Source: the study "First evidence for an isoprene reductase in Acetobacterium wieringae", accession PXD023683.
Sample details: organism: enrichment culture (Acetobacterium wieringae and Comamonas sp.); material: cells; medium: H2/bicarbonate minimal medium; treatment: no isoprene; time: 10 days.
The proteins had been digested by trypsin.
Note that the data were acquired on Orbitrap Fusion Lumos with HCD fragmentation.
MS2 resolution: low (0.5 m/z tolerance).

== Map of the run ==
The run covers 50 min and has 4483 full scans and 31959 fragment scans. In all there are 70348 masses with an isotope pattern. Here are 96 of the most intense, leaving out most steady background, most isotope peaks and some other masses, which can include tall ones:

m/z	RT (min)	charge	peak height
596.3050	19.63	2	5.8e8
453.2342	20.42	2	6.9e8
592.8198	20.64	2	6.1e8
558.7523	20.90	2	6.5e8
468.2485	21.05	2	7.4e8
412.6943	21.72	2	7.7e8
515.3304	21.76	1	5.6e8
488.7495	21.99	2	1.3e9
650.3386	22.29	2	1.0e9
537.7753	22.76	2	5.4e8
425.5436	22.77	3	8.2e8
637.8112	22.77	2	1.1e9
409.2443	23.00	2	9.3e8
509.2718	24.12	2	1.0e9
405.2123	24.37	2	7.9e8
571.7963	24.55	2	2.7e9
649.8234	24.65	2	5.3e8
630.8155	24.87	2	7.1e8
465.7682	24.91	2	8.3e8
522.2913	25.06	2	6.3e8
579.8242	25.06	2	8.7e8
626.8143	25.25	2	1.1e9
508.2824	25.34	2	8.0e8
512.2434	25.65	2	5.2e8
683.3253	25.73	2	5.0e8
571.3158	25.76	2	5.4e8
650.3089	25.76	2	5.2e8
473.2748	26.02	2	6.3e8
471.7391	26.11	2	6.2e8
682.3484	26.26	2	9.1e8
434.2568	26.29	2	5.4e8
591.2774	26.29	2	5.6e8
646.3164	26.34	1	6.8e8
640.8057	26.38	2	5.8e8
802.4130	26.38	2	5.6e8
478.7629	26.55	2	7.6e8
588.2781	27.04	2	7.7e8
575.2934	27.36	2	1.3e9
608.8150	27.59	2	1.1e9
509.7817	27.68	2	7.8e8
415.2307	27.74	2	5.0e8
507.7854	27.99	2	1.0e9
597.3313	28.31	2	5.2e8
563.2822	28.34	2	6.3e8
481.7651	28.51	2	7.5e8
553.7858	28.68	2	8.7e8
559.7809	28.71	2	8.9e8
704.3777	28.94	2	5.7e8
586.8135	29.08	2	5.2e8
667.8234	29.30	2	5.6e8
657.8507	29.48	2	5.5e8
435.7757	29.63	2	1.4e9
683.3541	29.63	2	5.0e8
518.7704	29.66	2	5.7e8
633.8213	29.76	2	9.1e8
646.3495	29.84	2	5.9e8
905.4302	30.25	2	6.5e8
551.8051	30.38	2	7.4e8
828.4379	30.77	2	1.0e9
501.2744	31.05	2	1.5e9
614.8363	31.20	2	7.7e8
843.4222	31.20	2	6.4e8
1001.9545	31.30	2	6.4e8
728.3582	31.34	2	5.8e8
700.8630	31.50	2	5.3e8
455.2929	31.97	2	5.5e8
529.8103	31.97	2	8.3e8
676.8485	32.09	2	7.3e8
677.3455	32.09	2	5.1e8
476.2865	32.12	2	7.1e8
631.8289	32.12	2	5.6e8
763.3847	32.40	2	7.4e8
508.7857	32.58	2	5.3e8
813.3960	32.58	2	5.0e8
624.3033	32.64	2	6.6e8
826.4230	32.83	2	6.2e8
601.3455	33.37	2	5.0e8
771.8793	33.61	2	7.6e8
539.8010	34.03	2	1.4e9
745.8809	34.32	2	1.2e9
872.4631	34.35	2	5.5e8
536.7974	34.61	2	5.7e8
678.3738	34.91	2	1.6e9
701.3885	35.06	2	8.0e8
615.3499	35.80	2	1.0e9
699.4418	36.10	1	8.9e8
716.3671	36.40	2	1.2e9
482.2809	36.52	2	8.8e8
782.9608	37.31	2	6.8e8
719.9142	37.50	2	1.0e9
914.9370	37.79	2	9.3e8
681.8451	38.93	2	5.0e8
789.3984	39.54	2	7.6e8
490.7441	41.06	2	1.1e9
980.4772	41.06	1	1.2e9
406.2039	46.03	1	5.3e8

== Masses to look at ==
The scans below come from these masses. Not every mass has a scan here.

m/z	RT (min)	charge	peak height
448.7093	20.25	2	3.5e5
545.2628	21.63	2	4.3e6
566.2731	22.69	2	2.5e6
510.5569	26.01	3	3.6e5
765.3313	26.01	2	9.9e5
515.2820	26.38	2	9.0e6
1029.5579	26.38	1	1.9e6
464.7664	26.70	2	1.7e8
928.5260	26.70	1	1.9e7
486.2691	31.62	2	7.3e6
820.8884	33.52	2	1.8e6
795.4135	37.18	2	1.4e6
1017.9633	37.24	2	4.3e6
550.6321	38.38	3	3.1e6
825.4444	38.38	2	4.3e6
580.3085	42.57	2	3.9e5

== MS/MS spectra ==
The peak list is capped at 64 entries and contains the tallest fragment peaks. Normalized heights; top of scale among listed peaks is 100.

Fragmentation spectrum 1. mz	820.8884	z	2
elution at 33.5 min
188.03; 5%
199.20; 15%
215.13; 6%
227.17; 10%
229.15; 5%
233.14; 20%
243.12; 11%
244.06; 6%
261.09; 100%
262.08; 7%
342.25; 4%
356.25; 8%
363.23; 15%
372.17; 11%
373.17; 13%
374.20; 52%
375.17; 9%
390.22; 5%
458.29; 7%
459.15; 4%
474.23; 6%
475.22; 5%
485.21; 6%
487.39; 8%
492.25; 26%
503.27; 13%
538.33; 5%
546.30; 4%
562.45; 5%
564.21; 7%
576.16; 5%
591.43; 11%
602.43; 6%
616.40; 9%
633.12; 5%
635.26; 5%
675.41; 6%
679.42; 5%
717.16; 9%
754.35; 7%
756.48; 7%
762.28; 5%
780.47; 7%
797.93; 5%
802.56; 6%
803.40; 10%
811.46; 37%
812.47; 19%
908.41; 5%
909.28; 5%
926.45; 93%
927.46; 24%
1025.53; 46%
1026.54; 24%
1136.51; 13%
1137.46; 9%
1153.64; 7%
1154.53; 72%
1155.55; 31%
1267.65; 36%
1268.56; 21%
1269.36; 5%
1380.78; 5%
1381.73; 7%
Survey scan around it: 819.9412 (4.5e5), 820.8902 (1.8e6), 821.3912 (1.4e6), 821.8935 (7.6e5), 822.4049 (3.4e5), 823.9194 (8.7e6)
Sequences that fit:
1. MEIIEVN(deam)GYVESEK (98%)
What each peak is: a(2)+ 233.14, b(2)-H2O+ 243.12, b(2)+ 261.09, b(3)-H2O+ 356.25, y(3)+ 363.23, b(3)+ 374.20, b(3)+ isotope 375.17, y(4)-H2O+ 474.23, b(4)+ 487.39, y(4)+ 492.25, y(5)+ 591.43, b(5)+ 616.40, y(6)+ 754.35, y(7)+ 811.46, y(8)-H2O+ 908.41, y(8)+ 926.45, y(8)+ isotope 927.46, y(9)+ 1025.53, y(9)+ isotope 1026.54, y(10)-H2O+ 1136.51, y(10)-H2O+ isotope 1137.46, y(10)+ 1154.53, y(10)+ isotope 1155.55, y(11)+ 1267.65, y(11)+ isotope 1268.56, y(12)+ 1380.78

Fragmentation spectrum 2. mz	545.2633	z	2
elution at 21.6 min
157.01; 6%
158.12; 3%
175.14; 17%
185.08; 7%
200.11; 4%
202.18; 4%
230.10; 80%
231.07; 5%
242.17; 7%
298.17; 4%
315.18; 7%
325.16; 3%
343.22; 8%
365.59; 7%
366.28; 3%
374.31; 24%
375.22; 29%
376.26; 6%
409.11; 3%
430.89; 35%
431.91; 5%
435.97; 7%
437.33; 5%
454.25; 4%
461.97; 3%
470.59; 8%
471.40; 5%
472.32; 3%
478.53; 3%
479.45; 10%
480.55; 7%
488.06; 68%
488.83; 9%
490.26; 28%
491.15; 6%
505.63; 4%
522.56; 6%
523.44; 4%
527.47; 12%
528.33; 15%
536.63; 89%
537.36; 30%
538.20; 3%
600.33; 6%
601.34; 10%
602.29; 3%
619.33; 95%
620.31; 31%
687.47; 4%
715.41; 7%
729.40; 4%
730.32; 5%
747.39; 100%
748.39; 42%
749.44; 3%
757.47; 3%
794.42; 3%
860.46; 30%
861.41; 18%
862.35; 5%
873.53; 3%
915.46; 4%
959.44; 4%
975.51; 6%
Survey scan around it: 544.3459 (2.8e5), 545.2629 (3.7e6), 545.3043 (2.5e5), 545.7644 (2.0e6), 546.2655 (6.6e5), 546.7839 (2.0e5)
Sequences that fit:
1. NN(deam)LKEDAER (75%)
2. N(deam)NLKEDAER (25%)
Localization is not certain.
What each peak is under the best match: y(1)+ 175.14, a(2)+ 202.18, b(2)+ 230.10, a(3)+ 315.18, b(3)-H2O+ 325.16, b(3)+ 343.22, y(6)++ 374.31, y(3)+ 375.22, y(3)+ isotope 376.26, y(7)++ 430.89, b(4)-NH3+ 454.25, y(8)-H2O++ 479.45, y(4)+ 490.26, y(4)+ isotope 491.15, p-H2O++ 536.63, b(5)+ 600.33, y(5)-H2O+ 601.34, y(5)+ 619.33, y(5)+ isotope 620.31, b(6)+ 715.41, y(6)-H2O+ 729.40, y(6)-NH3+ 730.32, y(6)+ 747.39, y(6)+ isotope 748.39, y(7)+ 860.46, y(7)+ isotope 861.41, b(8)+ 915.46, y(8)+ 975.51

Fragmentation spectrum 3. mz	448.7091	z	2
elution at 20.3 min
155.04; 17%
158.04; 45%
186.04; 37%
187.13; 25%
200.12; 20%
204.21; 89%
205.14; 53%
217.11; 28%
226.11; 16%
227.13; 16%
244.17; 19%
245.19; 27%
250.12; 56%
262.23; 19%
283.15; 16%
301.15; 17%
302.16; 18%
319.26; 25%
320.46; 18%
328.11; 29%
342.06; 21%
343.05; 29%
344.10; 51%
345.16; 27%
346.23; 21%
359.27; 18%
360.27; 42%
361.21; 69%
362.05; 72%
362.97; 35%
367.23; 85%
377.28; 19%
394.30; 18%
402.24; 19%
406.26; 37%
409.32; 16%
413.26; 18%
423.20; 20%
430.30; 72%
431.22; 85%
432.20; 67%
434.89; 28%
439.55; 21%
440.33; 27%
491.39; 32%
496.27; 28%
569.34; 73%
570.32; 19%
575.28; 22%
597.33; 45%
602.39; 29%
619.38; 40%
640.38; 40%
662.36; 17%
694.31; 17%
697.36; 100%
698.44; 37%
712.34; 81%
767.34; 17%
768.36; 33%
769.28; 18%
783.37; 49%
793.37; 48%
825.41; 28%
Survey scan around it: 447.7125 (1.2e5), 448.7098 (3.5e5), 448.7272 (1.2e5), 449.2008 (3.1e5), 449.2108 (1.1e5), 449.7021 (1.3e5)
Sequences that fit:
1. AGAGAYSDGK (99%)
What each peak is: b(3)+ 200.12, y(2)+ 204.21, y(3)-NH3+ 302.16, y(3)+ 319.26, y(4)+ 406.26, y(9)++ 413.26, b(6)+ 491.39, y(5)+ 569.34, y(5)+ isotope 570.32, y(6)+ 640.38, y(7)+ 697.36, y(7)+ isotope 698.44, y(8)+ 768.36, y(8)+ isotope 769.28, y(9)+ 825.41

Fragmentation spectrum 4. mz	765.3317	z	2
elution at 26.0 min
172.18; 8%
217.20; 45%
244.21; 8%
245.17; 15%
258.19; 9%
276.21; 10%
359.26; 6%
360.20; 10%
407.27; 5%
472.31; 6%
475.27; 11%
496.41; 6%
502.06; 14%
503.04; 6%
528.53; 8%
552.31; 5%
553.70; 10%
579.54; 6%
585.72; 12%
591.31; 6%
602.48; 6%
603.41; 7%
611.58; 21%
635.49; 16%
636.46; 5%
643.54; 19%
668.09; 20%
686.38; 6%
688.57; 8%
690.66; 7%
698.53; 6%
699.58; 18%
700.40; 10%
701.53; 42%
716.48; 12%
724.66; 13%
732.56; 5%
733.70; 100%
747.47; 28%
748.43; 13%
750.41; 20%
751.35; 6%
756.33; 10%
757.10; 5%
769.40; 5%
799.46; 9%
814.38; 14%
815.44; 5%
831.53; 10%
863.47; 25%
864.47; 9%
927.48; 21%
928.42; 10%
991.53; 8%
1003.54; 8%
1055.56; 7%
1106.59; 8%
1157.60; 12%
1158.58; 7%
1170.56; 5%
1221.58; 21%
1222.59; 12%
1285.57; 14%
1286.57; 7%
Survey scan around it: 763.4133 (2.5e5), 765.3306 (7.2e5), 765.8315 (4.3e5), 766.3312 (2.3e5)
Sequences that fit:
1. MLDDKLDM(ox)M(ox)EEK (99%)
What each peak is: a(2)+ 217.20, b(2)+ 245.17, y(2)-H2O+ 258.19, y(2)+ 276.21, b(3)+ 360.20, b(4)+ 475.27, y(8)++ 528.53, y(4)+ 552.31, b(5)+ 603.41, y(10)++ 643.54, b(6)-H2O+ 698.53, b(6)+ 716.48, p-H2O++ 756.33, y(6)+ 814.38, y(6)+ isotope 815.44, b(7)+ 831.53, y(7)+ 927.48, y(7)+ isotope 928.42, y(8)+ 1055.56, y(9)+ 1170.56, y(10)+ 1285.57, y(10)+ isotope 1286.57

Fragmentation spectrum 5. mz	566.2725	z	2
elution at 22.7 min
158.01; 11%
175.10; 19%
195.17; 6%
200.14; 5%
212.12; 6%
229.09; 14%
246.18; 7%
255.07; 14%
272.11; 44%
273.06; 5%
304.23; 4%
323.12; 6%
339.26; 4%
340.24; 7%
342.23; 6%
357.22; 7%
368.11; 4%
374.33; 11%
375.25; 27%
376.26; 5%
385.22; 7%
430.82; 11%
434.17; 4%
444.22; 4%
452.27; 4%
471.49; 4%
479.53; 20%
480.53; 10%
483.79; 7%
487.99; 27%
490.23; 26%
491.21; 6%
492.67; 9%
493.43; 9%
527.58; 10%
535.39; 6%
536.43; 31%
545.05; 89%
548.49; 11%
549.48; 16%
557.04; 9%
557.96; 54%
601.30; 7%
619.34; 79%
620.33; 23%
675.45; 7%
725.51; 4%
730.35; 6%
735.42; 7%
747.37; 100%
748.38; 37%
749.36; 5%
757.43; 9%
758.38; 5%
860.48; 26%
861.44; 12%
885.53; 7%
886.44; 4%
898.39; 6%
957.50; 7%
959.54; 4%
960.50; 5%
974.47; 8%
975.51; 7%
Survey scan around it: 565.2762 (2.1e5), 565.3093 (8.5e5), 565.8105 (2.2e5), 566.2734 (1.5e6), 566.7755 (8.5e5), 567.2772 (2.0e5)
Sequences that fit:
1. (carb)-NNLKEDAER (85%)
2. another sequence or form (15%)
What each peak is: b(1)+ 158.01, y(1)+ 175.10, b(2)-NH3+ 255.07, b(2)+ 272.11, y(2)+ 304.23, b(3)-NH3+ 368.11, y(6)++ 374.33, y(3)+ 375.25, y(3)+ isotope 376.26, b(3)+ 385.22, y(7)++ 430.82, y(8)++ 487.99, y(4)+ 490.23, y(4)+ isotope 491.21, y(5)-H2O+ 601.30, y(5)+ 619.34, y(5)+ isotope 620.33, y(6)-NH3+ 730.35, y(6)+ 747.37, y(6)+ isotope 748.38, b(6)+ 757.43, b(6)+ isotope 758.38, y(7)+ 860.48, y(7)+ isotope 861.44, y(8)+ 974.47

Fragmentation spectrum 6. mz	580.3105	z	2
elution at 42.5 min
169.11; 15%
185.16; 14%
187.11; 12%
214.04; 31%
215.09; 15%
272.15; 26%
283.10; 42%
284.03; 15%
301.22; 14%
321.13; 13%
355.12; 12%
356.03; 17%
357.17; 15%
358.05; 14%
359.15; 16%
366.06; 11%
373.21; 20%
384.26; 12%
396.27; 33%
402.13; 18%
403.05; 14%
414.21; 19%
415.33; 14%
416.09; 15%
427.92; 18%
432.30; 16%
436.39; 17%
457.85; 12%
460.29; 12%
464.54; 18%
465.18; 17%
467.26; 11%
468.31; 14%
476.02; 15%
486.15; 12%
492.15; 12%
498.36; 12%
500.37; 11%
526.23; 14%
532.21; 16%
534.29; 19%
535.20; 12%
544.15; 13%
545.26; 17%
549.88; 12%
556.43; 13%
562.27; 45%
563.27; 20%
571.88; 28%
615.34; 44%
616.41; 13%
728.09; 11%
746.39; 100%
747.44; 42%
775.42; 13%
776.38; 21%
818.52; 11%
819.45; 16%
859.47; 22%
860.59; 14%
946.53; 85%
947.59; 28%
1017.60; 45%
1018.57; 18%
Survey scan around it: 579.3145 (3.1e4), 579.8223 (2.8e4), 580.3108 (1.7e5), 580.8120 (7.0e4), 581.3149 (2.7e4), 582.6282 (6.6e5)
Sequences that fit:
1. (carb)-VASIMELTPR (85%)
2. another sequence or form (15%)
What each peak is: b(2)+ 214.04, y(2)+ 272.15, b(3)-H2O+ 283.10, b(3)+ 301.22, y(3)+ 373.21, b(4)-H2O+ 396.27, b(4)+ 414.21, y(4)-H2O+ 468.31, b(5)+ 545.26, y(5)+ 615.34, y(5)+ isotope 616.41, y(6)+ 746.39, y(6)+ isotope 747.44, y(7)+ 859.47, y(7)+ isotope 860.59, y(8)+ 946.53, y(8)+ isotope 947.59, y(9)+ 1017.60, y(9)+ isotope 1018.57

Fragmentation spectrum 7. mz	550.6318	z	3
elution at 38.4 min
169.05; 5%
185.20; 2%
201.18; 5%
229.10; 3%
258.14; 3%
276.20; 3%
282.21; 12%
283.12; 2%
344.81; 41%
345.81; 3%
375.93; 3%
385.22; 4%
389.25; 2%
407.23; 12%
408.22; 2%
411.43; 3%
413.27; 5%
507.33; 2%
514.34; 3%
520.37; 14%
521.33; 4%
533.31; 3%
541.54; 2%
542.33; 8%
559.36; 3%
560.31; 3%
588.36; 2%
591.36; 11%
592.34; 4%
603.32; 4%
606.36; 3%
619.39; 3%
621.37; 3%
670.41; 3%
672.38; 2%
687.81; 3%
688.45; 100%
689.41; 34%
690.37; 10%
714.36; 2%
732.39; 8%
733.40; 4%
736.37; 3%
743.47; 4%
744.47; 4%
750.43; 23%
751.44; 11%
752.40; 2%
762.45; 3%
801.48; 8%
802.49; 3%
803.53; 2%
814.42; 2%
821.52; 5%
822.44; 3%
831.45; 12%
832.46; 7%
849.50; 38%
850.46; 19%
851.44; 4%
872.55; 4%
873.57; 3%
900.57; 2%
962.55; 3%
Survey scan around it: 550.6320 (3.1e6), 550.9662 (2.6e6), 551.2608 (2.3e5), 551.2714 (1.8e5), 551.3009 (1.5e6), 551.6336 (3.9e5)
Sequences that fit:
1. DKYLTEVIPALMEK (99%)
What each peak is: y(2)+ 276.20, y(6)++ 344.81, y(3)+ or b(3)+ 407.23, y(4)+ or b(4)+ 520.37, y(5)+ 591.36, y(5)+ isotope 592.34, b(5)+ 621.37, y(6)-H2O+ 670.41, y(6)+ 688.45, y(6)+ isotope 689.41, b(6)-H2O+ 732.39, b(6)+ 750.43, b(6)+ isotope 751.44, y(7)+ 801.48, y(7)+ isotope 802.49, b(7)-H2O+ 831.45, b(7)+ 849.50, b(7)+ isotope 850.46, y(8)+ 900.57, b(8)+ 962.55

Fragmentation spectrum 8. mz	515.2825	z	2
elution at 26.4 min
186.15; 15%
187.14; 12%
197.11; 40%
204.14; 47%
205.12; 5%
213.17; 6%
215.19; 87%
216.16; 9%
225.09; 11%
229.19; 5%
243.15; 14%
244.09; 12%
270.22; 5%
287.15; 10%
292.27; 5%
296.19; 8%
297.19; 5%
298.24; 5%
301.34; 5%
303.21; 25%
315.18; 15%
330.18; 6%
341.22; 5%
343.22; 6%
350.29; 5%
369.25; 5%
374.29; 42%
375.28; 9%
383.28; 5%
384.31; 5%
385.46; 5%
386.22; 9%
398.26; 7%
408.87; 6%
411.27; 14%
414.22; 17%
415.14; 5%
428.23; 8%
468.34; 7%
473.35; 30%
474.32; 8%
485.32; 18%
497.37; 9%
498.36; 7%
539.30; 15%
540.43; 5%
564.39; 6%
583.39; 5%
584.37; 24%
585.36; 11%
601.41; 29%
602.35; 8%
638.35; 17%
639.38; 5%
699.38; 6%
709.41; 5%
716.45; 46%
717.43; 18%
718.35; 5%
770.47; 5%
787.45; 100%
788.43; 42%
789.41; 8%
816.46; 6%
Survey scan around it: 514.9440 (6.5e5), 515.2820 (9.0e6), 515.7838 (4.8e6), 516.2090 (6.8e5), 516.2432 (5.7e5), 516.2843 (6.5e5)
Sequences that fit:
1. EIADQVAVGK (99%)
What each peak is: y(2)-H2O+ 186.15, y(2)+ 204.14, a(2)+ 215.19, b(2)-H2O+ 225.09, b(2)+ 243.15, b(3)-H2O+ 296.19, y(3)+ 303.21, y(4)+ 374.29, y(4)+ isotope 375.28, b(4)-H2O+ 411.27, y(5)+ 473.35, y(5)+ isotope 474.32, b(5)-H2O+ 539.30, b(5)-H2O+ isotope 540.43, y(6)-H2O+ 583.39, y(6)-NH3+ 584.37, y(6)-NH3+ isotope 585.36, y(6)+ 601.41, y(6)+ isotope 602.35, b(6)-H2O+ 638.35, b(7)-H2O+ 709.41, y(7)+ 716.45, y(7)+ isotope 717.43, y(8)-NH3+ 770.47, y(8)+ 787.45, y(8)+ isotope 788.43

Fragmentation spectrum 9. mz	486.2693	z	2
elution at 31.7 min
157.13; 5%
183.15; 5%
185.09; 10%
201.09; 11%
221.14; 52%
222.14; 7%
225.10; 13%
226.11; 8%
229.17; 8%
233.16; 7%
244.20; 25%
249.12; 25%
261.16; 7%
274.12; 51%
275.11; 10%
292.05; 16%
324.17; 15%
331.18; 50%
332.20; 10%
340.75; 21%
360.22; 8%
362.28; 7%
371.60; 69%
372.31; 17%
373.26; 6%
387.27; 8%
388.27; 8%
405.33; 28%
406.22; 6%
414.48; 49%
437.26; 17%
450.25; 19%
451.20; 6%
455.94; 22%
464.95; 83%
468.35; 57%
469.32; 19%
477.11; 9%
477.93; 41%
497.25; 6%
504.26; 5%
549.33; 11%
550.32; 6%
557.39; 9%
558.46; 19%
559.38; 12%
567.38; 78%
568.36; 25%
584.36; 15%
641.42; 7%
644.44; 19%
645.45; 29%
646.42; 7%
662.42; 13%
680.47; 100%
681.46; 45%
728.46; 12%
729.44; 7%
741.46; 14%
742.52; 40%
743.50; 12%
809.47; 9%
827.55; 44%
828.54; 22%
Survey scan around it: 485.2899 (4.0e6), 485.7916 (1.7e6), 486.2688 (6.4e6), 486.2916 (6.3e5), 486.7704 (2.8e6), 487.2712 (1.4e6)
Sequences that fit:
1. (carb)-TFLVHSPK (75%)
2. another sequence or form (25%)
What each peak is: y(2)+ 244.20, b(2)-H2O+ 274.12, b(2)+ 292.05, y(3)+ 331.18, y(6)++ 340.75, b(3)-H2O+ 387.27, b(3)+ 405.33, b(3)+ isotope 406.22, y(7)++ 414.48, y(4)+ 468.35, y(4)+ isotope 469.32, b(4)+ 504.26, y(5)-H2O+ 549.33, y(5)+ 567.38, y(5)+ isotope 568.36, b(5)+ 641.42, y(6)-H2O+ 662.42, y(6)+ 680.47, y(6)+ isotope 681.46, b(6)+ 728.46, b(6)+ isotope 729.44, y(7)+ 827.55, y(7)+ isotope 828.54

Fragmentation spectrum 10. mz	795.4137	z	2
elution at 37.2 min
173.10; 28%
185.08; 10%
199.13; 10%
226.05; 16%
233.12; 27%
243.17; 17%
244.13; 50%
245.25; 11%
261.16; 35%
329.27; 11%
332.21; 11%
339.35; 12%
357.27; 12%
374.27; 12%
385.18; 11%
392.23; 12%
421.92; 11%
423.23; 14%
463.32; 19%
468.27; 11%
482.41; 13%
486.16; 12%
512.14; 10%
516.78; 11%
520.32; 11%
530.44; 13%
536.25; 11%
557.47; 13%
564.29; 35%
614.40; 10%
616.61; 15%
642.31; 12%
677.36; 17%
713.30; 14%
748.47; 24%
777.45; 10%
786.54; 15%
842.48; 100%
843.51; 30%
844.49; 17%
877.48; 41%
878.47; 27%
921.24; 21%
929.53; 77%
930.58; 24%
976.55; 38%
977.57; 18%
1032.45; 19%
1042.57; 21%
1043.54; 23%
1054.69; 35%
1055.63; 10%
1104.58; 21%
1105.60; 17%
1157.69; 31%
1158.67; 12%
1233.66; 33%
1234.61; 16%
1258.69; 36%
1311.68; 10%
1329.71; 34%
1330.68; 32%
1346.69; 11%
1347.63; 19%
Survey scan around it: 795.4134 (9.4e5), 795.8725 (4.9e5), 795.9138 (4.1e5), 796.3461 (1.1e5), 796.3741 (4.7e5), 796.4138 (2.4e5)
Sequences that fit:
1. TAALEQVEAITNMAK (99%)
What each peak is: b(2)+ 173.10, b(3)+ 244.13, a(4)+ 329.27, y(3)-NH3+ 332.21, b(4)+ 357.27, y(4)+ 463.32, b(5)-H2O+ 468.27, b(5)+ 486.16, y(5)+ 564.29, b(6)+ 614.40, y(6)+ 677.36, b(7)+ 713.30, y(7)+ 748.47, p-H2O++ 786.54, b(8)+ 842.48, b(8)+ isotope 843.51, y(8)+ 877.48, y(8)+ isotope 878.47, y(9)+ 976.55, y(9)+ isotope 977.57, y(10)+ 1104.58, y(10)+ isotope 1105.60, y(11)+ 1233.66, y(11)+ isotope 1234.61, y(12)-NH3+ 1329.71, y(12)-NH3+ isotope 1330.68, y(12)+ 1346.69

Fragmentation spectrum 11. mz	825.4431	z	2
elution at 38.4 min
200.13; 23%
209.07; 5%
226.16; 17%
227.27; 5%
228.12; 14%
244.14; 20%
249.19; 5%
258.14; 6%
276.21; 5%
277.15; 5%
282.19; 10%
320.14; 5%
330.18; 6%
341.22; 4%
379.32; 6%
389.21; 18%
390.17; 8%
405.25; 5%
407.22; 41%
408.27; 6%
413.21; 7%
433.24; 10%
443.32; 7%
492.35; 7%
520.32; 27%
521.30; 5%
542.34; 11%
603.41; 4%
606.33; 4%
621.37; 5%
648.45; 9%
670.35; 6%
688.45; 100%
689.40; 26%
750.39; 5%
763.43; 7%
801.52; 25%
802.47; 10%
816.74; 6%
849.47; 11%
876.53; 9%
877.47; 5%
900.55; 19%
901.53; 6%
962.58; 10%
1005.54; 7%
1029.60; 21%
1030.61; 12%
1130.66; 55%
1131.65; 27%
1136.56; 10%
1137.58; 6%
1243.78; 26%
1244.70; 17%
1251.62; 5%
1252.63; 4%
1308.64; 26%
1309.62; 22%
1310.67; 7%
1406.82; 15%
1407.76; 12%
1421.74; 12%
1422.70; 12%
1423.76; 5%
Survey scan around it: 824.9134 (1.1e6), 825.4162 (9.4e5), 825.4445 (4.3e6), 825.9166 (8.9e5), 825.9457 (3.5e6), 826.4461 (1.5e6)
The same neutral mass as scan 7, in a different charge state and at about the same time. Recurring here: scan 7's b(5)+, b(6)+, b(7)+, b(8)+, y(2)+, y(6)+, y(7)+ and y(8)+.
Sequences that fit:
1. DKYLTEVIPALMEK (99%)
What each peak is: b(2)-H2O+ 226.16, b(2)+ 244.14, y(2)-H2O+ 258.14, y(2)+ 276.21, a(3)+ 379.32, b(3)-H2O+ or y(3)-H2O+ 389.21, y(3)+ or b(3)+ 407.22, a(4)+ 492.35, b(4)+ or y(4)+ 520.32, b(5)-H2O+ 603.41, b(5)+ 621.37, y(6)-H2O+ 670.35, y(6)+ 688.45, y(6)+ isotope 689.40, b(6)+ 750.39, y(7)+ 801.52, y(7)+ isotope 802.47, b(7)+ 849.47, y(8)+ 900.55, y(8)+ isotope 901.53, b(8)+ 962.58, y(9)+ 1029.60, y(9)+ isotope 1030.61, y(10)+ 1130.66, y(10)+ isotope 1131.65, y(11)+ or b(11)+ 1243.78, y(12)+ 1406.82, y(12)+ isotope 1407.76

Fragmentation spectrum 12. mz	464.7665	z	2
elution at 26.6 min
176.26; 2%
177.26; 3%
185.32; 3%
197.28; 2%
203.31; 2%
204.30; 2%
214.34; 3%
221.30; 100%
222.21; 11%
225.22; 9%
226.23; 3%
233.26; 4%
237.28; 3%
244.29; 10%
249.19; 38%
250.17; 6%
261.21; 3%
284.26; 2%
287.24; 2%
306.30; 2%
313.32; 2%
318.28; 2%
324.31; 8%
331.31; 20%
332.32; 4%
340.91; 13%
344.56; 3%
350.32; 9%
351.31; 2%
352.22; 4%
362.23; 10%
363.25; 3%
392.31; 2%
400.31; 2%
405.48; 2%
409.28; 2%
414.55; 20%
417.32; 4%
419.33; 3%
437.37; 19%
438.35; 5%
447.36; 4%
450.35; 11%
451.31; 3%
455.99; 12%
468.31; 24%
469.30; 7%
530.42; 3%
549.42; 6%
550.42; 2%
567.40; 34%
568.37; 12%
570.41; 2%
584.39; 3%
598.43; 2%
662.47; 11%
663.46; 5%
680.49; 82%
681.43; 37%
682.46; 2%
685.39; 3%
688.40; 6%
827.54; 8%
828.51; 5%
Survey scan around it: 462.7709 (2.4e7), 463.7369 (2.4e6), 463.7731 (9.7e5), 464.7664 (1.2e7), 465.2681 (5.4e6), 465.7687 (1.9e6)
Sequences that fit:
1. TFLVHSPK (99%)
What each peak is: a(2)+ 221.30, y(2)+ 244.29, b(2)+ 249.19, y(3)+ 331.31, y(6)++ 340.91, b(3)+ 362.23, b(3)+ isotope 363.25, y(7)++ 414.55, y(4)-H2O+ 450.35, p-H2O++ 455.99, y(4)+ 468.31, y(4)+ isotope 469.30, y(5)-H2O+ 549.42, y(5)+ 567.40, y(5)+ isotope 568.37, a(5)+ 570.41, b(5)+ 598.43, y(6)-H2O+ 662.47, y(6)+ 680.49, y(6)+ isotope 681.43, b(6)+ 685.39, y(7)+ 827.54, y(7)+ isotope 828.51

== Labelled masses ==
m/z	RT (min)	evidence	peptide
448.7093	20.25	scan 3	AGAGAYSDGK
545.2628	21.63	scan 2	NN(deam)LKEDAER (site uncertain)
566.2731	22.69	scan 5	(carb)-NNLKEDAER
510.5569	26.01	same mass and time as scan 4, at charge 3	MLDDKLDM(ox)M(ox)EEK
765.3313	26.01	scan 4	MLDDKLDM(ox)M(ox)EEK
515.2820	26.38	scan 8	EIADQVAVGK
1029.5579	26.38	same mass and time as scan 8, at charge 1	EIADQVAVGK
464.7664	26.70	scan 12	TFLVHSPK
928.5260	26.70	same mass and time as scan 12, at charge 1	TFLVHSPK
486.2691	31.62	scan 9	(carb)-TFLVHSPK (uncertain)
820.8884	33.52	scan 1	MEIIEVN(deam)GYVESEK
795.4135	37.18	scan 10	TAALEQVEAITNMAK
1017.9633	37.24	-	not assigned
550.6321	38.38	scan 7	DKYLTEVIPALMEK
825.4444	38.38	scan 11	DKYLTEVIPALMEK
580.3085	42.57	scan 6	(carb)-VASIMELTPR